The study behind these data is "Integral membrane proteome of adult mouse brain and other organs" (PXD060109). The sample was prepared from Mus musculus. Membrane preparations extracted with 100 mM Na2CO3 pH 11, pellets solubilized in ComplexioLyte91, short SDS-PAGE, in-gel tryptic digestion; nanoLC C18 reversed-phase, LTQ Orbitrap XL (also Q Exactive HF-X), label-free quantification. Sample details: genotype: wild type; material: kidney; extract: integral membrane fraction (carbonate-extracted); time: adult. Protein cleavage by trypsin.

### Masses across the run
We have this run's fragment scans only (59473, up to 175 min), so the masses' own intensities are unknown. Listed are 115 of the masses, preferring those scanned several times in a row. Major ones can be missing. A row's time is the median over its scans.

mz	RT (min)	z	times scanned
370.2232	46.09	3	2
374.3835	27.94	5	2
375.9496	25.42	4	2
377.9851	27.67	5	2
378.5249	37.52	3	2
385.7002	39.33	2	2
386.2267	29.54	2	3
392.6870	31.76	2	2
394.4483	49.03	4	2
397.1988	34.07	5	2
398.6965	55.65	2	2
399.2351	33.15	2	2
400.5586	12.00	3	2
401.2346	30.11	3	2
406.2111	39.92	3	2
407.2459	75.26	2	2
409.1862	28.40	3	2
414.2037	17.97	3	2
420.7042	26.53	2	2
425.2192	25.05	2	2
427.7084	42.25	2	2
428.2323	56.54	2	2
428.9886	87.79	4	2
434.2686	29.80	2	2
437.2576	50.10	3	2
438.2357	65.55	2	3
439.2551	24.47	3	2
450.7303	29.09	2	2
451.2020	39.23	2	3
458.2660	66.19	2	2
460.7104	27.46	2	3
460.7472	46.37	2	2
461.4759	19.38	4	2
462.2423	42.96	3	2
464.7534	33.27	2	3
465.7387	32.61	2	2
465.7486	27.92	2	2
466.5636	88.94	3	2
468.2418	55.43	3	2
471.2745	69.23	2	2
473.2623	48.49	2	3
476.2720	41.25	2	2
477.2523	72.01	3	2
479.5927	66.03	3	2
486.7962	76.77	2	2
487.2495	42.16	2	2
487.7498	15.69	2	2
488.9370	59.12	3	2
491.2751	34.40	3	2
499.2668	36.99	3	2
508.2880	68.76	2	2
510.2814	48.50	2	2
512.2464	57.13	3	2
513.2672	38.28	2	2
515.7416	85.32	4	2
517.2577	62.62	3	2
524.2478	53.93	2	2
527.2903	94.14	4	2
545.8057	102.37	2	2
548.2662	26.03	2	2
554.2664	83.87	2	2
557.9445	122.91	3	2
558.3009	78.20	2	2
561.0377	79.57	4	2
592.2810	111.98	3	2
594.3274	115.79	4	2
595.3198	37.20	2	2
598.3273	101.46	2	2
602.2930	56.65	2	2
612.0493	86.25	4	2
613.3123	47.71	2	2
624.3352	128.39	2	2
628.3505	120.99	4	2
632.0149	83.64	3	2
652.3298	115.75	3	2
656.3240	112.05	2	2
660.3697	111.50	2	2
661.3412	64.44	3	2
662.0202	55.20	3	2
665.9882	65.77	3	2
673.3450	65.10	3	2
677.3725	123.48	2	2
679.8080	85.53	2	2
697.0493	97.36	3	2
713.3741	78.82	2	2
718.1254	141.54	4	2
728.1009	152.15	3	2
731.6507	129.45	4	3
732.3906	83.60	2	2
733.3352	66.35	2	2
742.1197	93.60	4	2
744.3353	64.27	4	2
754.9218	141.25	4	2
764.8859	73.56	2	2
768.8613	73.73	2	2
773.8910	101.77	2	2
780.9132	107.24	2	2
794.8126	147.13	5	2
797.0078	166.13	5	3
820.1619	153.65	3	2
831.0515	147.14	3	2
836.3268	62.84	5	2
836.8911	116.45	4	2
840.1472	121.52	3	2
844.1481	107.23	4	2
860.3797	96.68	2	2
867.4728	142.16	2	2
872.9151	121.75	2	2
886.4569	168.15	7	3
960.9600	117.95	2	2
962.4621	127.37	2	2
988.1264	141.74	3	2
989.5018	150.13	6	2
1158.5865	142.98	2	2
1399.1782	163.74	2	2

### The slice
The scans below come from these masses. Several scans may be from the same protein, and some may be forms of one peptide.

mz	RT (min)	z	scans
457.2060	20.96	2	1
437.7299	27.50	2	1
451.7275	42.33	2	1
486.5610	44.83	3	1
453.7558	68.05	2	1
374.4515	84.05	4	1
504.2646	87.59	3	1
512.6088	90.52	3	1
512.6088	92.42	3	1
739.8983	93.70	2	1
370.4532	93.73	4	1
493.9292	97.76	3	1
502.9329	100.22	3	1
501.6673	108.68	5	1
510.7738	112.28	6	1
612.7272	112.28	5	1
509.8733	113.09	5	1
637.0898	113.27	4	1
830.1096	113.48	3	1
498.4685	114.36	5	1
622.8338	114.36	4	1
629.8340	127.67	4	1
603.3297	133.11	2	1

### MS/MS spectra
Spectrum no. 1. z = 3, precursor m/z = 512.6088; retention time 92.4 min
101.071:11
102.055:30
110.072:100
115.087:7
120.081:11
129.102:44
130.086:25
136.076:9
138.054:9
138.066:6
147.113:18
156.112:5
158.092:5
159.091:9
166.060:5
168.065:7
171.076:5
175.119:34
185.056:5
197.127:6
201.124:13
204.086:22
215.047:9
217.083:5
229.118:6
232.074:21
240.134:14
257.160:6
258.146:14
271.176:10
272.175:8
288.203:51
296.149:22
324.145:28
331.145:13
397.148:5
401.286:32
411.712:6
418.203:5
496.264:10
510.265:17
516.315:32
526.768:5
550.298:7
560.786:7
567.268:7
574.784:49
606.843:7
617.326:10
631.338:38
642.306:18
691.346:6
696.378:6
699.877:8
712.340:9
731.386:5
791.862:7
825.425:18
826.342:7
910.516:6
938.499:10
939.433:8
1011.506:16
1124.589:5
Explained peaks:
110.072 immonium H
574.784 b9^2
129.102 y1-H2O
102.055 immonium E
324.145 b2
130.086 y1-NH3
296.149 a2
147.113 y1
510.265 b8^2
258.146 y2-NH3
101.071 immonium Q
120.081 immonium F
159.091 immonium W
699.877 y11^2
550.298 y9^2
606.843 y10^2
257.160 y2-H2O
418.203 b6^2
Candidates, best first:
#1 HWLFGH(cam)ALEIQK (70%)
Source protein: Cytochrome P450 4B1 (Cyp4b1, Q64462), if the peptide is right

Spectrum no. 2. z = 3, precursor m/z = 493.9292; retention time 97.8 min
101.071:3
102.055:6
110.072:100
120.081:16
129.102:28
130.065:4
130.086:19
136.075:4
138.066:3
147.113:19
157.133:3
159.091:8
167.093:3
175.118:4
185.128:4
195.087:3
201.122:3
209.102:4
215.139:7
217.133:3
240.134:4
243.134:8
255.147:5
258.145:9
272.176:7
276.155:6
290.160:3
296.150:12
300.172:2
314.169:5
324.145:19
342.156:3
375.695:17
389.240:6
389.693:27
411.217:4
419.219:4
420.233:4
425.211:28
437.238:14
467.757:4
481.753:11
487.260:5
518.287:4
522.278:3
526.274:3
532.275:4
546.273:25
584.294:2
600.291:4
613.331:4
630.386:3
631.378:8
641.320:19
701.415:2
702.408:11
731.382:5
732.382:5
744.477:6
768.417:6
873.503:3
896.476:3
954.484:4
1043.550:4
Explained peaks:
110.072 immonium H
129.102 y1-H2O
425.211 b7^2
389.693 b6^2
546.273 b9^2
130.086 y1-NH3
147.113 y1
324.145 b2
641.320 b5
120.081 immonium F
296.150 a2
481.753 b8^2
702.408 y6
258.145 y2-H2O
159.091 immonium W
243.134 int(LE)
272.176 int(WL-CO)
215.139 int(LE-CO)
102.055 immonium E
389.240 y3
276.155 y2
314.169 int(ALE)
1043.550 y9
185.128 int(AL)
209.102 int(HA)
420.233 y7^2
518.287 y4
419.219 b3-H2O
522.278 y9^2
195.087 int(GH)
896.476 y8
167.093 int(GH-CO)
157.133 int(AL-CO)
342.156 int(FGH)
584.294 b4
300.172 int(WL)
Candidates, best first:
#1 HWLFGHALEIQ(deam)K (99%)
Source protein: Cytochrome P450 4B1 (Cyp4b1, Q64462)

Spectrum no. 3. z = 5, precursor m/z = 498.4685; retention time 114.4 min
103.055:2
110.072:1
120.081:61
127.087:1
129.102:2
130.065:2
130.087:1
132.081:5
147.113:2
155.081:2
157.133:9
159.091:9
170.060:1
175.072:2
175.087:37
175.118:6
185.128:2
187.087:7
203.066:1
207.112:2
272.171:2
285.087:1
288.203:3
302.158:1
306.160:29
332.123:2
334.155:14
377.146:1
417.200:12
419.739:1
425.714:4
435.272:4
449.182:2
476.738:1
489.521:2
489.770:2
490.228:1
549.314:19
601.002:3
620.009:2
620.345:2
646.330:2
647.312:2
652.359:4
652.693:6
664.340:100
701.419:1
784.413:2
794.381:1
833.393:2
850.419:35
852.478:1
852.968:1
Explained peaks:
120.081 immonium F
157.133 a2
159.091 immonium W
652.693 y17^3 M+1
652.359 y17^3
601.002 y15^3
185.128 b2
620.345 y16^3 M+1
129.102 y1-H2O
147.113 y1
620.009 y16^3
701.419 y6
852.478 y14^2
419.739 y7^2
130.087 y1-NH3
110.072 immonium H
Candidates, best first:
#1 ALDSFPGPPKHWLFGHALEIQK (90%)
Source protein: Cytochrome P450 4B1 (Cyp4b1, Q64462)
Likely co-fragmented peptide: FWDNFLR [z=2] - y1 175.118, y2 288.203, b2 334.155, y3 435.272, b3 449.182, y4 549.314, y5 664.340, y6 850.419

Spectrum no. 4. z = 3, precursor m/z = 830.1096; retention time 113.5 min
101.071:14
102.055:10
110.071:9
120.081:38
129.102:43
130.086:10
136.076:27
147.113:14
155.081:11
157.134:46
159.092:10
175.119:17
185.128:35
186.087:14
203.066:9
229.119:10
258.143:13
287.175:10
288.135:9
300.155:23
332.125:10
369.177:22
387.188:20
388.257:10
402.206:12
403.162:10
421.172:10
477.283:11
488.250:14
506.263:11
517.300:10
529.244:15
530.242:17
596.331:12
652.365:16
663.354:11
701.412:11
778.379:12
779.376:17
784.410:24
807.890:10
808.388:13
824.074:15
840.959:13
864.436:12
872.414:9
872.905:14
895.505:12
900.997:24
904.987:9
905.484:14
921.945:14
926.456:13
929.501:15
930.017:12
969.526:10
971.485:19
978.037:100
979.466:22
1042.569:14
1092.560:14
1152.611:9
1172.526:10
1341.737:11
Same neutral mass as scan 3, at another charge. The peaks in common include that scan's b2, y1 and y6.
Explained peaks:
978.037 y17^2
157.134 a2
129.102 y1-H2O
120.081 immonium F
185.128 b2
900.997 y15^2
300.155 b3
369.177 b4-H2O
387.188 b4
929.501 y16^2
147.113 y1
101.071 immonium Q
1042.569 y9
258.143 y2-NH3
895.505 y8
864.436 b9-H2O
1341.737 y11
477.283 int(PGPPK)
155.081 int(PG)
701.412 y6
130.086 y1-NH3
102.055 immonium E
388.257 y3
229.119 int(LD)
517.300 y4
159.092 immonium W
969.526 y17-NH3^2
1152.611 y20^2
203.066 int(DS)
110.071 immonium H
Candidates, best first:
#1 ALDSFPGPPKHWLFGHALEIQK (99%)
Source protein: Cytochrome P450 4B1 (Cyp4b1, Q64462)

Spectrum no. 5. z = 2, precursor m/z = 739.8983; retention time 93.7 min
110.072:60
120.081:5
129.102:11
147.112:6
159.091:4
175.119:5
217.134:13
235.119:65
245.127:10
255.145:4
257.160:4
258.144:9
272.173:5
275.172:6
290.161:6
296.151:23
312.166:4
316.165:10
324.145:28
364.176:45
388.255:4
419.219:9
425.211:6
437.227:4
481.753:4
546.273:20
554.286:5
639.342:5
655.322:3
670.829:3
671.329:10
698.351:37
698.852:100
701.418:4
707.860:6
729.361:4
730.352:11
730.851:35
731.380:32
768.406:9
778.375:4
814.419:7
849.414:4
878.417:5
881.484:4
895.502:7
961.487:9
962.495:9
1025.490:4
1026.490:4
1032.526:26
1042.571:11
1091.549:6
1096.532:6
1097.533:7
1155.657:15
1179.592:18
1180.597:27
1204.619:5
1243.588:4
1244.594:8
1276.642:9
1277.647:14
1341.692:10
Relative to scan 2, this peptide measures about 0.98 Da lighter. The peaks in common include that scan's b2, b7^2, b8^2, b9^2 and y1. Moved by the same mass: that scan's y2 to 275.172, y3 to 388.255, y6 to 701.418, y8 to 895.502, y9 to 1042.571.
Explained peaks:
110.072 immonium H
731.380 p-NH3^2
324.145 b2
296.151 a2
546.273 b9^2
1155.657 y10
129.102 y1-H2O
1042.571 y9
962.495 b8
419.219 b3-H2O
258.144 y2-NH3
895.502 y8
425.211 b7^2
275.172 y2
147.112 y1
1091.549 b9
120.081 immonium F
1204.619 b10
437.227 b3
257.160 y2-H2O
481.753 b8^2
849.414 b7
778.375 b6
159.091 immonium W
388.255 y3
701.418 y6
Candidates, best first:
#1 HWLFGHALEIQK (99%)
Source protein: Cytochrome P450 4B1 (Cyp4b1, Q64462)

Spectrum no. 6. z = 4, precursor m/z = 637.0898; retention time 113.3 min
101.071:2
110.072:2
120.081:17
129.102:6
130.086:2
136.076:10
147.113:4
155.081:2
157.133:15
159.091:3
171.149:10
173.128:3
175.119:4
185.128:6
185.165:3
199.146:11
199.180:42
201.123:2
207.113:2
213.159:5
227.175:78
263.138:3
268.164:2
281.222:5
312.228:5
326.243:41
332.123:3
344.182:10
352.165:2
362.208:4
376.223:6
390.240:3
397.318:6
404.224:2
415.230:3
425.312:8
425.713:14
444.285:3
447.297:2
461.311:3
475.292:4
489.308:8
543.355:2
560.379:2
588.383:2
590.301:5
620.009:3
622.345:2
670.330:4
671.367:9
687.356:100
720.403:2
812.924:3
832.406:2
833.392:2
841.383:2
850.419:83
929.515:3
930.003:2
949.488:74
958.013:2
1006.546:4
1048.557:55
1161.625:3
Explained peaks:
949.488 b17-H2O^2
120.081 immonium F
157.133 a2
671.367 y11^2
185.128 b2
129.102 y1-H2O
1006.546 y17^2
147.113 y1
159.091 immonium W
620.009 y15^3
929.515 y15^2
130.086 y1-NH3
110.072 immonium H
958.013 y16^2
101.071 immonium Q
622.345 int(KH(cam)WL)
Candidates, best first:
#1 ALDSFPGPPKH(cam)WLFGHALEIQK (20%)
#2 ALDSFPGPPK(cam)HWLFGHALEIQK (10%)
#3 ALDSFPGPPKHWLFGH(cam)ALEIQK (5%)
These differ only in where the modification sits.
Source protein: Cytochrome P450 4B1 (Cyp4b1, Q64462), if the peptide is right

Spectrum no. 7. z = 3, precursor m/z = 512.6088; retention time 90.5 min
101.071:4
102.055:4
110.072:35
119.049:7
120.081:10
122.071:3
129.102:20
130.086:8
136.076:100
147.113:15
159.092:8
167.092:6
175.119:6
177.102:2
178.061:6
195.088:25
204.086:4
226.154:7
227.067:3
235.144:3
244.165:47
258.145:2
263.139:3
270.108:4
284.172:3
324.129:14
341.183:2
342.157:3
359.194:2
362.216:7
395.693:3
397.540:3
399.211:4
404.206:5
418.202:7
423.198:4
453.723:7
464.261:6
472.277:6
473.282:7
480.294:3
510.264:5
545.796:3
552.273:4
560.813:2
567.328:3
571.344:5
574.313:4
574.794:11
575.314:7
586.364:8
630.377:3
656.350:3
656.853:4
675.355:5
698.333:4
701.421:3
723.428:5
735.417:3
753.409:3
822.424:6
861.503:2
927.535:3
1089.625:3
Against scan 5, the neutral mass is about 57.02 Da heavier. Recurring here: scan 5's y1 and y6. Moved by the same mass, divided by the ion's charge: that scan's b7^2 to 453.723, b8^2 to 510.264, b9^2 to 574.794.
Explained peaks:
110.072 immonium H
129.102 y1-H2O
147.113 y1
574.794 b9^2
120.081 immonium F
130.086 y1-NH3
159.092 immonium W
418.202 b6^2
453.723 b7^2
167.092 a1
510.264 b8^2
102.055 immonium E
698.333 b5
101.071 immonium Q
630.377 y5
701.421 y6
342.157 int(FGH)
258.145 y2-NH3
Candidates, best first:
#1 H(cam)WLFGHALEIQK (55%)
#2 (cam)-HWLFGHALEIQK (30%)
These differ only in where the modification sits.
Source protein: Cytochrome P450 4B1 (Cyp4b1, Q64462)

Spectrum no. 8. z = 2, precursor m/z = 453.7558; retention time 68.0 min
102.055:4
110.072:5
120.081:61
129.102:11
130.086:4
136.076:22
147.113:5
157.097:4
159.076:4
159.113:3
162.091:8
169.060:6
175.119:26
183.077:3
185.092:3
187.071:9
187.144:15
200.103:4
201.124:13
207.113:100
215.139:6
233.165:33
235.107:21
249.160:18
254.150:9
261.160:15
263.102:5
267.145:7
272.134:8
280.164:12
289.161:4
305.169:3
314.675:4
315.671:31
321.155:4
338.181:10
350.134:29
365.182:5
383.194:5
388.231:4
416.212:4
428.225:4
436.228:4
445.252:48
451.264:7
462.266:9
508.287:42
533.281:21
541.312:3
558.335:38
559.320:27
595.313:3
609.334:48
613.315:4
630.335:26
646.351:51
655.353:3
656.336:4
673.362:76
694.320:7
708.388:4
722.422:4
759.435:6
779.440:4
Explained peaks:
120.081 immonium F
646.351 y6
233.165 a2
559.320 y5
175.119 y1
261.160 b2
280.164 y5^2
462.266 y4
759.435 y7
314.675 y6-H2O^2
541.312 y5-H2O
Candidates, best first:
#1 FLSPSLSR (98%)
Source protein: Cytochrome P450 4B1 (Cyp4b1, Q64462)

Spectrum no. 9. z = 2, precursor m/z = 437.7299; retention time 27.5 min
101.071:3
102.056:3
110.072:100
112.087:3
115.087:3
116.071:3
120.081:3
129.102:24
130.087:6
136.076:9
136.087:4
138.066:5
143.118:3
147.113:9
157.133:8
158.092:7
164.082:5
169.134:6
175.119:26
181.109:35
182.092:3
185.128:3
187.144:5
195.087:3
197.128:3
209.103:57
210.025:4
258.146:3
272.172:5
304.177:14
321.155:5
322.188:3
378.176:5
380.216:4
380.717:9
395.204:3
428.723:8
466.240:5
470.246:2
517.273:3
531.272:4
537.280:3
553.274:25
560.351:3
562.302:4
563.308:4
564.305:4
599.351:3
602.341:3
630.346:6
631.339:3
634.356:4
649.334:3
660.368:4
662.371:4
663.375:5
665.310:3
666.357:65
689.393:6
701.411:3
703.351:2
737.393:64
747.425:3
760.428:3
Explained peaks:
110.072 immonium H
666.357 y6
737.393 y7
209.103 b2
181.109 a2
175.119 y1
553.274 y5
304.177 b3-H2O
136.076 immonium Y
428.723 p-H2O^2
157.133 int(AL-CO)
158.092 y1-NH3
378.176 y3-NH3
466.240 y4
321.155 y2-NH3
322.188 b3
395.204 y3
185.128 int(AL)
649.334 y6-NH3
537.280 b6
112.087 immonium R-NH3
Candidates, best first:
#1 HALSAGYR (99%)
Source protein: Aldo-keto reductase family 1 member A1 (Akr1a1, Q9JII6)

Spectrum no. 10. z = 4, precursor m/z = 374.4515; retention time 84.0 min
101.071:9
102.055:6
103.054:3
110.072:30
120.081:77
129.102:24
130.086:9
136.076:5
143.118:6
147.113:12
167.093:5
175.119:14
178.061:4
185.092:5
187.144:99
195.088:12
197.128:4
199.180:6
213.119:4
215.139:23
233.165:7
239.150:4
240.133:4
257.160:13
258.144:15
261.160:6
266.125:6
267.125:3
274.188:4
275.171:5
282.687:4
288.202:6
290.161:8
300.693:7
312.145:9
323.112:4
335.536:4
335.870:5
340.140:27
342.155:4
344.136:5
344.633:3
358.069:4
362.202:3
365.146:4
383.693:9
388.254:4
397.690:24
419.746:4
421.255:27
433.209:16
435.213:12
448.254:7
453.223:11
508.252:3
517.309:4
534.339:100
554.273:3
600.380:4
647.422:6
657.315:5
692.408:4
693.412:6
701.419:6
Compared with scan 5, this peptide measures about 15.99 Da heavier. Recurring here: scan 5's y1, y2, y3 and y6. Moved by the same mass, divided by the ion's charge: that scan's b2 to 340.140, b3 to 453.223, b7^2 to 433.209, b9^2 to 554.273.
Explained peaks:
120.081 immonium F
110.072 immonium H
340.140 b2
129.102 y1-H2O
397.690 b6^2
433.209 b7^2
258.144 y2-NH3
257.160 y2-H2O
147.113 y1
435.213 b3-H2O
453.223 b3
130.086 y1-NH3
101.071 immonium Q
312.145 a2
448.254 y8^2
102.055 immonium E
701.419 y6
266.125 int(GHA)
657.315 b5
275.171 y2
388.254 y3
342.155 int(FGH)
419.746 y7^2
554.273 b9^2
Candidates, best first:
#1 HW(ox)LFGHALEIQK (60%)
#2 H(ox)WLFGHALEIQK (15%)
These differ only in where the modification sits.
Source protein: Cytochrome P450 4B1 (Cyp4b1, Q64462), if the peptide is right

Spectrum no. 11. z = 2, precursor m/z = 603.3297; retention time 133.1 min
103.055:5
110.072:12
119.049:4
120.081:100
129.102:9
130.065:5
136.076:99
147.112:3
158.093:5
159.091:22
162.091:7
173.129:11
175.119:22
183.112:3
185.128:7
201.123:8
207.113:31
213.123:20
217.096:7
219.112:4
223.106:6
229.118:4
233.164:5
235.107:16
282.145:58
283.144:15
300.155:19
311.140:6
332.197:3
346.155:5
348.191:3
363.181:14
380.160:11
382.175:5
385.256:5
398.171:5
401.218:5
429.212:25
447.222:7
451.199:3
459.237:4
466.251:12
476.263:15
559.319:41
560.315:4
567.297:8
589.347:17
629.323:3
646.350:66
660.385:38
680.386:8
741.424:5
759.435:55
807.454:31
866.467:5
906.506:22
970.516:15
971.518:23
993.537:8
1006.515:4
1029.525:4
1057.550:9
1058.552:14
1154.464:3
Relative to scan 8, the neutral mass is about 299.15 Da heavier. Recurring here: scan 8's y1, y5, y6 and y7.
Explained peaks:
120.081 immonium F
646.350 y6
282.145 b3-H2O
759.435 y7
559.319 y5
207.113 int(SF-CO)
429.212 b4-H2O
906.506 y8
175.119 y1
213.123 b2
300.155 b3
235.107 int(SF)
173.129 int(LS-CO)
201.123 int(LS)
993.537 y9
185.128 a2
447.222 b4
217.096 int(SF-H2O)
158.093 y1-NH3
741.424 y7-H2O
629.323 b6-H2O
183.112 int(LS-H2O)
348.191 int(LSF)
Candidates, best first:
#1 (fo)-ALSFLSPSLSR (85%)
Source protein: Cytochrome P450 4B1 (Cyp4b1, Q64462)

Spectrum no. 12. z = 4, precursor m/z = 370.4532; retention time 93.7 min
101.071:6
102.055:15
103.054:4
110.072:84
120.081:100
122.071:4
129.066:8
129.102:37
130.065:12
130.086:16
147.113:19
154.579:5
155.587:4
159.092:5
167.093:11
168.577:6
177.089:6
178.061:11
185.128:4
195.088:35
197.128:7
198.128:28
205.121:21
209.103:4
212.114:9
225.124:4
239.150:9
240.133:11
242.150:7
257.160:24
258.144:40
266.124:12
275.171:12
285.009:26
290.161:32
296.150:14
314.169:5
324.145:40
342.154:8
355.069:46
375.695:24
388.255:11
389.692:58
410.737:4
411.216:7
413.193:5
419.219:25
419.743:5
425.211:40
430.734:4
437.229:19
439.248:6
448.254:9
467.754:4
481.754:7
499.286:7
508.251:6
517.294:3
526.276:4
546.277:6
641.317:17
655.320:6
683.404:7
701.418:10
Same neutral mass as scan 5, at another charge and at about the same time. Recurring here: scan 5's b3, b7^2, b8^2, b9^2, y1, y2, y3 and y6.
Explained peaks:
120.081 immonium F
110.072 immonium H
389.692 b6^2
425.211 b7^2
258.144 y2-NH3
324.145 b2
129.102 y1-H2O
195.088 int(GH)
419.219 b3-H2O
257.160 y2-H2O
147.113 y1
437.229 b3
641.317 b5
130.086 y1-NH3
102.055 immonium E
296.150 a2
275.171 y2
266.124 int(GHA)
167.093 int(GH-CO)
388.255 y3
701.418 y6
448.254 y8^2
342.154 int(FGH)
499.286 y4-H2O
481.754 b8^2
242.150 int(IQ)
683.404 y6-H2O
101.071 immonium Q
546.277 b9^2
439.248 y8-H2O^2
159.092 immonium W
419.743 y7^2
413.193 int(FGHA)
314.169 int(ALE)
209.103 int(HA)
410.737 y7-H2O^2
185.128 int(AL)
517.294 y4
Candidates, best first:
#1 HWLFGHALEIQK (99%)
Source protein: Cytochrome P450 4B1 (Cyp4b1, Q64462)

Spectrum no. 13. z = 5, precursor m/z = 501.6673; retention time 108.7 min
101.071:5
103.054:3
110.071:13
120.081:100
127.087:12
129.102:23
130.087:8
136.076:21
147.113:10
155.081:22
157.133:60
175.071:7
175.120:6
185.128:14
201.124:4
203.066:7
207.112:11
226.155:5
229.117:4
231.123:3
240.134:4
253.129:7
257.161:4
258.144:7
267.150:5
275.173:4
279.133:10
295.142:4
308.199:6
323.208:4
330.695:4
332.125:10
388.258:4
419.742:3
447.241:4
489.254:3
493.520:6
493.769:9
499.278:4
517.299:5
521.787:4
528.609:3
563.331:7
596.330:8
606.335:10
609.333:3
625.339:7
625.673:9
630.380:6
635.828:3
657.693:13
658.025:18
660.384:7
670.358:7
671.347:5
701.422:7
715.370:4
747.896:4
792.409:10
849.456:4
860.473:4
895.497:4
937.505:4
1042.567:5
Compared with scan 4, this peptide measures about 15.99 Da heavier. The peaks in common include that scan's b2, y1, y3, y4, y6, y8 and y9. Shifted by that mass, divided by the ion's charge: scan 4's y16^2 to 937.505.
Explained peaks:
120.081 immonium F
157.133 a2
129.102 y1-H2O
155.081 int(PG)
658.025 y17^3 M+1
185.128 b2
657.693 y17^3
110.071 immonium H
127.087 int(PG-CO)
147.113 y1
606.335 y15^3
625.673 y16^3 M+1
130.087 y1-NH3
175.071 int(DS-CO)
701.422 y6
258.144 y2-NH3
670.358 y11-H2O^2
625.339 y16^3
203.066 int(DS)
630.380 y5
1042.567 y9
226.155 int(PK)
517.299 y4
101.071 immonium Q
860.473 y14^2
747.896 y12^2
388.258 y3
201.124 int(LD-CO)
895.497 y8
275.173 y2
257.161 y2-H2O
229.117 int(LD)
937.505 y16^2
521.787 y9^2
323.208 int(PPK)
419.742 y7^2
Candidates, best first:
#1 ALDSFPGPPKHW(ox)LFGHALEIQK (55%)
#2 ALDSFPGPPKH(ox)WLFGHALEIQK (15%)
These differ only in where the modification sits.
Source protein: Cytochrome P450 4B1 (Cyp4b1, Q64462), if the peptide is right

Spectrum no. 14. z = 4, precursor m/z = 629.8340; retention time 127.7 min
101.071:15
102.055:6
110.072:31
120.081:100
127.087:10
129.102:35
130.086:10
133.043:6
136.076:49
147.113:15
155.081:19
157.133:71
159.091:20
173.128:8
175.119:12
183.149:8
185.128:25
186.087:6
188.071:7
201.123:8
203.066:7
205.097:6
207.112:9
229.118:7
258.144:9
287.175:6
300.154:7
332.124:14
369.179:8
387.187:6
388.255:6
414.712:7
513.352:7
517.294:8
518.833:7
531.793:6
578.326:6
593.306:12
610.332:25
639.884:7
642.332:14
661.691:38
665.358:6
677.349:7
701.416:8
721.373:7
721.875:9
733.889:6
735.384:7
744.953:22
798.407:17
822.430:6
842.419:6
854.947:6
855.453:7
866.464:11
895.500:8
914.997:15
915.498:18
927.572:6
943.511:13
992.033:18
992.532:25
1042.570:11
Relative to scan 4, the neutral mass is about 28.00 Da heavier. Recurring here: scan 4's b3, b4, y1, y3, y4, y6, y8 and y9. Moved by the same mass, divided by the ion's charge: that scan's y15^2 to 914.997, y16^2 to 943.511, y17^2 to 992.033.
Explained peaks:
120.081 immonium F
157.133 a2
661.691 y17^3
129.102 y1-H2O
110.072 immonium H
610.332 y15^3
992.532 y17^2 M+1
185.128 b2
159.091 immonium W
155.081 int(PG)
915.498 y15^2 M+1
992.033 y17^2
101.071 immonium Q
147.113 y1
914.997 y15^2
642.332 int(PGPPK(fo)H)
943.511 y16^2
1042.570 y9
866.464 y14^2
127.087 int(PG-CO)
130.086 y1-NH3
258.144 y2-NH3
201.123 int(LD-CO)
895.500 y8
369.179 b4-H2O
517.294 y4
701.416 y6
300.154 b3
203.066 int(DS)
229.118 int(LD)
578.326 y10^2
387.187 b4
388.255 y3
102.055 immonium E
205.097 int(FG)
Candidates, best first:
#1 ALDSFPGPPK(fo)HWLFGHALEIQK (80%)
Source protein: Cytochrome P450 4B1 (Cyp4b1, Q64462), if the peptide is right

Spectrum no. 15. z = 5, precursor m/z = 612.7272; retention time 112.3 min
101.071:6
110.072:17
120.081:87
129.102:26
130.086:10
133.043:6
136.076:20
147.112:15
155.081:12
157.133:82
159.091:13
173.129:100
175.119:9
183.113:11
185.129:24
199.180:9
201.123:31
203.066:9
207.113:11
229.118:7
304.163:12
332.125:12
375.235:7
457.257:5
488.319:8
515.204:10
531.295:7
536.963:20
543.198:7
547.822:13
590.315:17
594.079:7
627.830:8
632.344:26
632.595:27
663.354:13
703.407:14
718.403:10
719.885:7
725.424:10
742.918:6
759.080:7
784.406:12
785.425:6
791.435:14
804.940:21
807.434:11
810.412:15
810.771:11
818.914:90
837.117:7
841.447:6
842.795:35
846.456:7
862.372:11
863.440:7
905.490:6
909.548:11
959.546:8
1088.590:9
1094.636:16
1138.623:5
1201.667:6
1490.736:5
Against scan 4, the neutral mass is about 571.29 Da heavier. Shared peaks include that scan's b2 and y1. Shifted by that mass: that scan's y3 to 959.546 (y9 here), y4 to 1088.590 (y10 here).
Explained peaks:
120.081 immonium F
157.133 a2
842.795 y23^3
129.102 y1-H2O
185.129 b2
590.315 y6
110.072 immonium H
147.112 y1
791.435 y21^3
159.091 immonium W
807.434 y15^2
130.086 y1-NH3
718.403 y7
1088.590 y10
959.546 y9
759.080 y20^3
846.456 y8
1201.667 y11
101.071 immonium Q
Candidates, best first:
#1 ALDSFPGPPKHWLFGHALEIQKTGGLDK (90%)
Source protein: Cytochrome P450 4B1 (Cyp4b1, Q64462)

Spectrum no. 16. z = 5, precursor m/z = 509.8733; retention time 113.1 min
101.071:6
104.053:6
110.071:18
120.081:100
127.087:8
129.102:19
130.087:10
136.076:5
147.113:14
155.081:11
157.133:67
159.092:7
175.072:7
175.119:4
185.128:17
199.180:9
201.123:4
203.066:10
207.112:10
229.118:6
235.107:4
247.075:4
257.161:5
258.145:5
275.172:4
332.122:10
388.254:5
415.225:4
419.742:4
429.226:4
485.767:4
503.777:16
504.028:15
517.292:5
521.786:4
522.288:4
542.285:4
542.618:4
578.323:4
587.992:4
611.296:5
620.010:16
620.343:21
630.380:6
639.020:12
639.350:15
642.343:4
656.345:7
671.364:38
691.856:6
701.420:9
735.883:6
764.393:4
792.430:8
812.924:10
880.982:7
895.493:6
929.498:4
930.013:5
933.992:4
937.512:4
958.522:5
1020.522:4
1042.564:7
Explained peaks:
120.081 immonium F
157.133 a2
671.364 y11^2
620.343 y15^3 M+1
129.102 y1-H2O
110.071 immonium H
185.128 b2
620.010 y15^3
639.350 y16^3 M+1
147.113 y1
639.020 y16^3
155.081 int(PG)
207.112 int(SF-CO)
203.066 int(DS)
130.087 y1-NH3
701.420 y6
127.087 int(PG-CO)
175.072 int(DS-CO)
1042.564 y9
159.092 immonium W
880.982 y14^2
895.493 y8
630.380 y5
101.071 immonium Q
229.118 int(LD)
517.292 y4
388.254 y3
258.145 y2-NH3
257.161 y2-H2O
522.288 y9^2 M+1
521.786 y9^2
201.123 int(LD-CO)
275.172 y2
419.742 y7^2
929.498 y15^2
578.323 y10^2
235.107 int(SF)
Candidates, best first:
#1 ALDSFPGPPKH(cam)WLFGHALEIQK (45%)
#2 ALDSFPGPPK(cam)HWLFGHALEIQK (25%)
These differ only in where the modification sits.
Source protein: Cytochrome P450 4B1 (Cyp4b1, Q64462), if the peptide is right

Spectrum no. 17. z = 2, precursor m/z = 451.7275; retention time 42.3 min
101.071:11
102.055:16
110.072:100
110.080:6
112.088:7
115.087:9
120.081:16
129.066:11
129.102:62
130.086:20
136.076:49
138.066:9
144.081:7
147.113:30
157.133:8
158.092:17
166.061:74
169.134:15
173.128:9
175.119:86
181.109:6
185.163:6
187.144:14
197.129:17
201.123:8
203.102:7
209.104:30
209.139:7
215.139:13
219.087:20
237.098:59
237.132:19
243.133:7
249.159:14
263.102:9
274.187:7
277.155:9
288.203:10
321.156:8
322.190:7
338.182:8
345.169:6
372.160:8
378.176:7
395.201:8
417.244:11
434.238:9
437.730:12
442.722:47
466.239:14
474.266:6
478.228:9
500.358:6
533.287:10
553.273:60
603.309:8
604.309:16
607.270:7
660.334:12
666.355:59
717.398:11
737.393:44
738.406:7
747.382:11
Relative to scan 9, the neutral mass is about 28.00 Da heavier. Recurring here: scan 9's y1, y3, y4, y5, y6 and y7. Shifted by that mass: scan 9's b2 to 237.098.
Explained peaks:
110.072 immonium H
175.119 y1
166.061 b1
553.273 y5
237.098 b2
666.355 y6
136.076 immonium Y
442.722 p-H2O^2
737.393 y7
209.104 a2
219.087 b2-H2O
158.092 y1-NH3
466.239 y4
129.066 int(AG)
101.071 int(AG-CO)
173.128 int(LS-CO)
138.066 a1
338.182 y2
321.156 y2-NH3
395.201 y3
201.123 int(LS)
378.176 y3-NH3
322.190 a3
112.088 immonium R-NH3
Candidates, best first:
#1 (fo)-HALSAGYR (90%)
Source protein: Aldo-keto reductase family 1 member A1 (Akr1a1, Q9JII6)

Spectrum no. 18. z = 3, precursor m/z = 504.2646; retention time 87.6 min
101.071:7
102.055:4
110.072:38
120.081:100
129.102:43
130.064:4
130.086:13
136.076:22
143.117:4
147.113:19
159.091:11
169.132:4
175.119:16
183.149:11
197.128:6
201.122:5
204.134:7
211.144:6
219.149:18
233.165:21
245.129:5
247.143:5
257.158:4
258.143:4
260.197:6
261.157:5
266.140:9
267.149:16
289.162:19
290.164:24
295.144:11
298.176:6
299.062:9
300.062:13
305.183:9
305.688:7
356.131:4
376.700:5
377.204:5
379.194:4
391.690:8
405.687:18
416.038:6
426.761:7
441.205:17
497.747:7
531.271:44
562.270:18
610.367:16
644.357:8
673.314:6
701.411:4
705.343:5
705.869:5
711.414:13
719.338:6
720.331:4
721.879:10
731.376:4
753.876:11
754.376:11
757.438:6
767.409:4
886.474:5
Against scan 12, the neutral mass is about 31.99 Da heavier. Shared peaks include that scan's y1 and y6. Shifted by that mass, divided by the ion's charge: scan 12's b2 to 356.131, b5 to 673.314, b6^2 to 405.687, b7^2 to 441.205, b8^2 to 497.747.
Explained peaks:
120.081 immonium F
129.102 y1-H2O
110.072 immonium H
147.113 y1
562.270 b9^2
405.687 b6^2
441.205 b7^2
130.086 y1-NH3
159.091 immonium W
497.747 b8^2
101.071 immonium Q
673.314 b5
258.143 y2-NH3
701.411 y6
102.055 immonium E
356.131 b2
257.158 y2-H2O
Candidates, best first:
#1 HW(diox)LFGHALEIQK (85%)
Source protein: Cytochrome P450 4B1 (Cyp4b1, Q64462)

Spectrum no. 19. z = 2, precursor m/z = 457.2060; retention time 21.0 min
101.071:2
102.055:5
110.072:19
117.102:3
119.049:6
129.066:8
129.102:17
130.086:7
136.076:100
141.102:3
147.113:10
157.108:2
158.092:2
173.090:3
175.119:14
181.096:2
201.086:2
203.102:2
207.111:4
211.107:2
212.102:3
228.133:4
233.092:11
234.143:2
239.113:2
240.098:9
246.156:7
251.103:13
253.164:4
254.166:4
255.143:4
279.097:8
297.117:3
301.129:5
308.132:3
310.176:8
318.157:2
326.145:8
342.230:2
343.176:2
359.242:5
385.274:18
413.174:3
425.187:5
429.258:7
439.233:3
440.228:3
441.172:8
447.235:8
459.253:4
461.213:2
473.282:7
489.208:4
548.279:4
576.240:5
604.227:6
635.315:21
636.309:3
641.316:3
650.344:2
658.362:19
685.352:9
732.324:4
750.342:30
Explained peaks:
136.076 immonium Y
750.342 y6
635.315 y5
110.072 immonium H
129.102 y1-H2O
251.103 a2
147.113 y1
441.172 int(DSTH)
326.145 int(STH)
447.235 y3
279.097 b2
310.176 y2
130.086 y1-NH3
301.129 int(HY)
489.208 int(STHY)
732.324 y6-H2O
548.279 y4
308.132 int(STH-H2O)
239.113 int(TH)
318.157 y5^2
Candidates, best first:
#1 YDSTHYK (99%)
Source protein: Aldo-keto reductase family 1 member A1 (Akr1a1, Q9JII6)

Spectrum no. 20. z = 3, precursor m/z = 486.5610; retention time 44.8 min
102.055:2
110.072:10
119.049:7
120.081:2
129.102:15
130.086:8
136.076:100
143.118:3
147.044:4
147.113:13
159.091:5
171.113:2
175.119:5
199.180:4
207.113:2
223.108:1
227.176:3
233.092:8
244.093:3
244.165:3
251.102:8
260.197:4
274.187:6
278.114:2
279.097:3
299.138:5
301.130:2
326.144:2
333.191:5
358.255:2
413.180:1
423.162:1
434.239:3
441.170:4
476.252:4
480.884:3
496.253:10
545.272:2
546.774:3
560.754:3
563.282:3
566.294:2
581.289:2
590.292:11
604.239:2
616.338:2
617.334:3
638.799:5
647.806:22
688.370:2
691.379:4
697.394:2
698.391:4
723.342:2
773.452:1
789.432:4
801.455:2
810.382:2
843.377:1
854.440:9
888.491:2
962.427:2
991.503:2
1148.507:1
Compared with scan 19, the neutral mass is about 544.26 Da heavier. Shared peaks include scan 19's b2 and y1. Shifted by that mass, divided by the ion's charge: that scan's y2 to 854.440 (y6 here), y3 to 991.503 (y7 here), y5^2 to 590.292 (y9^2 here).
Explained peaks:
136.076 immonium Y
647.806 y10^2
129.102 y1-H2O
147.113 y1
590.292 y9^2
496.253 y7^2
110.072 immonium H
854.440 y6
251.102 a2
130.086 y1-NH3
638.799 y10-H2O^2
159.091 immonium W
333.191 y2
691.379 y5
441.170 int(DSTH)
546.774 y8^2
279.097 b2
563.282 y4
434.239 y3
480.884 p-NH3^3
326.144 int(STH)
991.503 y7
581.289 y9-H2O^2
604.239 b5
102.055 immonium E
545.272 y4-H2O
301.130 int(HY)
Candidates, best first:
#1 YDSTHYKETWK (99%)
Source protein: Aldo-keto reductase family 1 member A1 (Akr1a1, Q9JII6)

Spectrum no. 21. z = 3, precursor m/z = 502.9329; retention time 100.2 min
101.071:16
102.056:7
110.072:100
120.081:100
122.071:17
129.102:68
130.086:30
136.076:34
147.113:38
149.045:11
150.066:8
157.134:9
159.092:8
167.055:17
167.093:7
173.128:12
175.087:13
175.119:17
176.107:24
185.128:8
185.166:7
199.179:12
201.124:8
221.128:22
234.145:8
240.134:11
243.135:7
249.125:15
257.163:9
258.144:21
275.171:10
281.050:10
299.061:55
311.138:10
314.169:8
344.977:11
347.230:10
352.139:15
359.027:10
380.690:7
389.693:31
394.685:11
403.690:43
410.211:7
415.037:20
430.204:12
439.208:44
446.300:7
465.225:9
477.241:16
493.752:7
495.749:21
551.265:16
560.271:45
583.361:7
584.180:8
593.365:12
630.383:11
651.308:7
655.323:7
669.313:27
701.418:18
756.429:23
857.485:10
Against scan 12, the neutral mass is about 27.99 Da heavier. Recurring here: scan 12's y1, y2 and y6. Shifted by that mass, divided by the ion's charge: that scan's b2 to 352.139, b3 to 465.225, b5 to 669.313, b6^2 to 403.690, b7^2 to 439.208.
Explained peaks:
120.081 immonium F
110.072 immonium H
129.102 y1-H2O
560.271 b9^2
439.208 b7^2
403.690 b6^2
147.113 y1
130.086 y1-NH3
669.313 b5
495.749 b8^2
258.144 y2-NH3
701.418 y6
101.071 immonium Q
551.265 b9-H2O^2
352.139 b2
430.204 b7-H2O^2
630.383 y5
394.685 b6-H2O^2
275.171 y2
157.134 int(AL-CO)
257.163 y2-H2O
465.225 b3
185.128 int(AL)
314.169 int(ALE)
159.092 immonium W
651.308 b5-H2O
243.135 int(LE)
102.056 immonium E
Candidates, best first:
#1 (fo)-HWLFGHALEIQK (80%)
Source protein: Cytochrome P450 4B1 (Cyp4b1, Q64462), if the peptide is right

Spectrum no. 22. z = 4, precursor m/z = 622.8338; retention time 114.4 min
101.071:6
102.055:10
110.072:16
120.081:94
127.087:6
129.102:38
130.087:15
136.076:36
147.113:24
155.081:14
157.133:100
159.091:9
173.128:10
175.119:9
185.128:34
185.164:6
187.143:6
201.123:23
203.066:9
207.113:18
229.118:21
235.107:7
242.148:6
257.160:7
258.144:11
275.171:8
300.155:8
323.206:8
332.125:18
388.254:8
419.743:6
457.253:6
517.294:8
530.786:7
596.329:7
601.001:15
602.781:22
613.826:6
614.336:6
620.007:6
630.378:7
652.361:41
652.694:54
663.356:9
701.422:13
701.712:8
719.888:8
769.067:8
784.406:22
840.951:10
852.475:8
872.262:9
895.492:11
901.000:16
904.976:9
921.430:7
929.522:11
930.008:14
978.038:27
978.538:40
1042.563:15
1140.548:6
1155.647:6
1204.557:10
The same neutral mass as scan 3, in a different charge state and at about the same time. Recurring here: that scan's b2, y1, y6, y7^2, y14^2, y15^3, y16^3 and y17^3.
Explained peaks:
157.133 a2
120.081 immonium F
652.694 y17^3 M+1
652.361 y17^3
978.538 y17^2 M+1
129.102 y1-H2O
185.128 b2
978.038 y17^2
147.113 y1
201.123 int(LD-CO)
229.118 int(LD)
207.113 int(SF-CO)
901.000 y15^2
110.072 immonium H
1042.563 y9
601.001 y15^3
130.087 y1-NH3
155.081 int(PG)
701.422 y6
258.144 y2-NH3
895.492 y8
929.522 y16^2
102.055 immonium E
203.066 int(DS)
159.091 immonium W
300.155 b3
852.475 y14^2
517.294 y4
388.254 y3
323.206 int(PPK)
275.171 y2
630.378 y5
257.160 y2-H2O
235.107 int(SF)
419.743 y7^2
620.007 y16^3
127.087 int(PG-CO)
242.148 int(IQ)
101.071 immonium Q
614.336 int(PGPPKH)
1155.647 y10
Candidates, best first:
#1 ALDSFPGPPKHWLFGHALEIQK (99%)
Source protein: Cytochrome P450 4B1 (Cyp4b1, Q64462)

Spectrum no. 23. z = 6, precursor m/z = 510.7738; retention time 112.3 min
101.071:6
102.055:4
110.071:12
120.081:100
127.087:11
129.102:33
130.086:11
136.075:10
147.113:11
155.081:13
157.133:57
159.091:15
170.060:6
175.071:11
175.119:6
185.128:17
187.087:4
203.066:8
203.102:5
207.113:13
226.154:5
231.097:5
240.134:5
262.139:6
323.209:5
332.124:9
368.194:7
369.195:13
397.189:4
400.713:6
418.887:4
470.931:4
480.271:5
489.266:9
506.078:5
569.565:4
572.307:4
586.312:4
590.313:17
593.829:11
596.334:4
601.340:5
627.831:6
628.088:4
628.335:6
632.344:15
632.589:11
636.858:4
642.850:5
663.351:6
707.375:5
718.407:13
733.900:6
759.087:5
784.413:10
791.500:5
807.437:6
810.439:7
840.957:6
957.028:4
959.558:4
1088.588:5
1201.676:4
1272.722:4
The same neutral mass as scan 15, in a different charge state and at about the same time. The peaks in common include that scan's y1, y6, y7, y9, y10, y11, y15^2 and y20^3.
Explained peaks:
120.081 immonium F
157.133 a2
129.102 y1-H2O
590.313 y6
185.128 b2
159.091 immonium W
155.081 int(PG)
718.407 y7
110.071 immonium H
147.113 y1
130.086 y1-NH3
175.071 int(DS-CO)
127.087 int(PG-CO)
489.266 y5
203.066 int(DS)
810.439 y22^3
262.139 y2
807.437 y15^2
101.071 immonium Q
733.900 y14^2
480.271 y9^2
759.087 y20^3
1088.588 y10
226.154 int(PK)
601.340 y11^2
323.209 int(PPK)
959.558 y9
1201.676 y11
572.307 y6-H2O
957.028 y17^2
102.055 immonium E
636.858 y12^2
1272.722 y12
Candidates, best first:
#1 ALDSFPGPPKHWLFGHALEIQKTGGLDK (99%)
Source protein: Cytochrome P450 4B1 (Cyp4b1, Q64462)

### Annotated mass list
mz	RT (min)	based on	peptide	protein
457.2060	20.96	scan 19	YDSTHYK	Akr1a1
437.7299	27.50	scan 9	HALSAGYR	Akr1a1
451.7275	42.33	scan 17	(fo)-HALSAGYR	Akr1a1
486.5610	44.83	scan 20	YDSTHYKETWK	Akr1a1
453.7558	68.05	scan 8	FLSPSLSR	Cyp4b1
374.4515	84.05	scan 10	HW(ox)LFGHALEIQK (uncertain)	Cyp4b1, if the peptide is right
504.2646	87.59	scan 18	HW(diox)LFGHALEIQK	Cyp4b1
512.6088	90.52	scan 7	H(cam)WLFGHALEIQK (site uncertain)	Cyp4b1
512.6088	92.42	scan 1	HWLFGH(cam)ALEIQK (uncertain)	Cyp4b1, if the peptide is right
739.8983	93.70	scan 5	HWLFGHALEIQK	Cyp4b1
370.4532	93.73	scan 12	HWLFGHALEIQK	Cyp4b1
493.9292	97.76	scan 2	HWLFGHALEIQ(deam)K	Cyp4b1
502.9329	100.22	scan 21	(fo)-HWLFGHALEIQK (uncertain)	Cyp4b1, if the peptide is right
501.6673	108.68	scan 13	ALDSFPGPPKHW(ox)LFGHALEIQK (uncertain)	Cyp4b1, if the peptide is right
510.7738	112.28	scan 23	ALDSFPGPPKHWLFGHALEIQKTGGLDK	Cyp4b1
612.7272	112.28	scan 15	ALDSFPGPPKHWLFGHALEIQKTGGLDK	Cyp4b1
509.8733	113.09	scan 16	ALDSFPGPPKH(cam)WLFGHALEIQK (only a guess)	Cyp4b1, if the peptide is right
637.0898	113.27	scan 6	ALDSFPGPPKH(cam)WLFGHALEIQK (only a guess)	Cyp4b1, if the peptide is right
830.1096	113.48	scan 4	ALDSFPGPPKHWLFGHALEIQK	Cyp4b1
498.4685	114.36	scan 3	ALDSFPGPPKHWLFGHALEIQK	Cyp4b1
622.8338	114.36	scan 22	ALDSFPGPPKHWLFGHALEIQK	Cyp4b1
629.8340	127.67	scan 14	ALDSFPGPPK(fo)HWLFGHALEIQK (uncertain)	Cyp4b1, if the peptide is right
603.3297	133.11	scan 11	(fo)-ALSFLSPSLSR	Cyp4b1

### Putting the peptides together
- Scans 2, 3, 4, 5, 7, 8, 11, 12, 15, 18, 22 and 23: 5 peptides of Cytochrome P450 4B1 (Cyp4b1, Q64462). These scans cover residues 2-12 and 42-69 of its 511 residues. Scans 1, 6, 10, 13, 14, 16 and 21 may belong here too.
- Scans 9, 17, 19 and 20: 3 peptides of Aldo-keto reductase family 1 member A1 (Akr1a1, Q9JII6). These scans cover residues 35-42 and 135-145 of its 325 residues.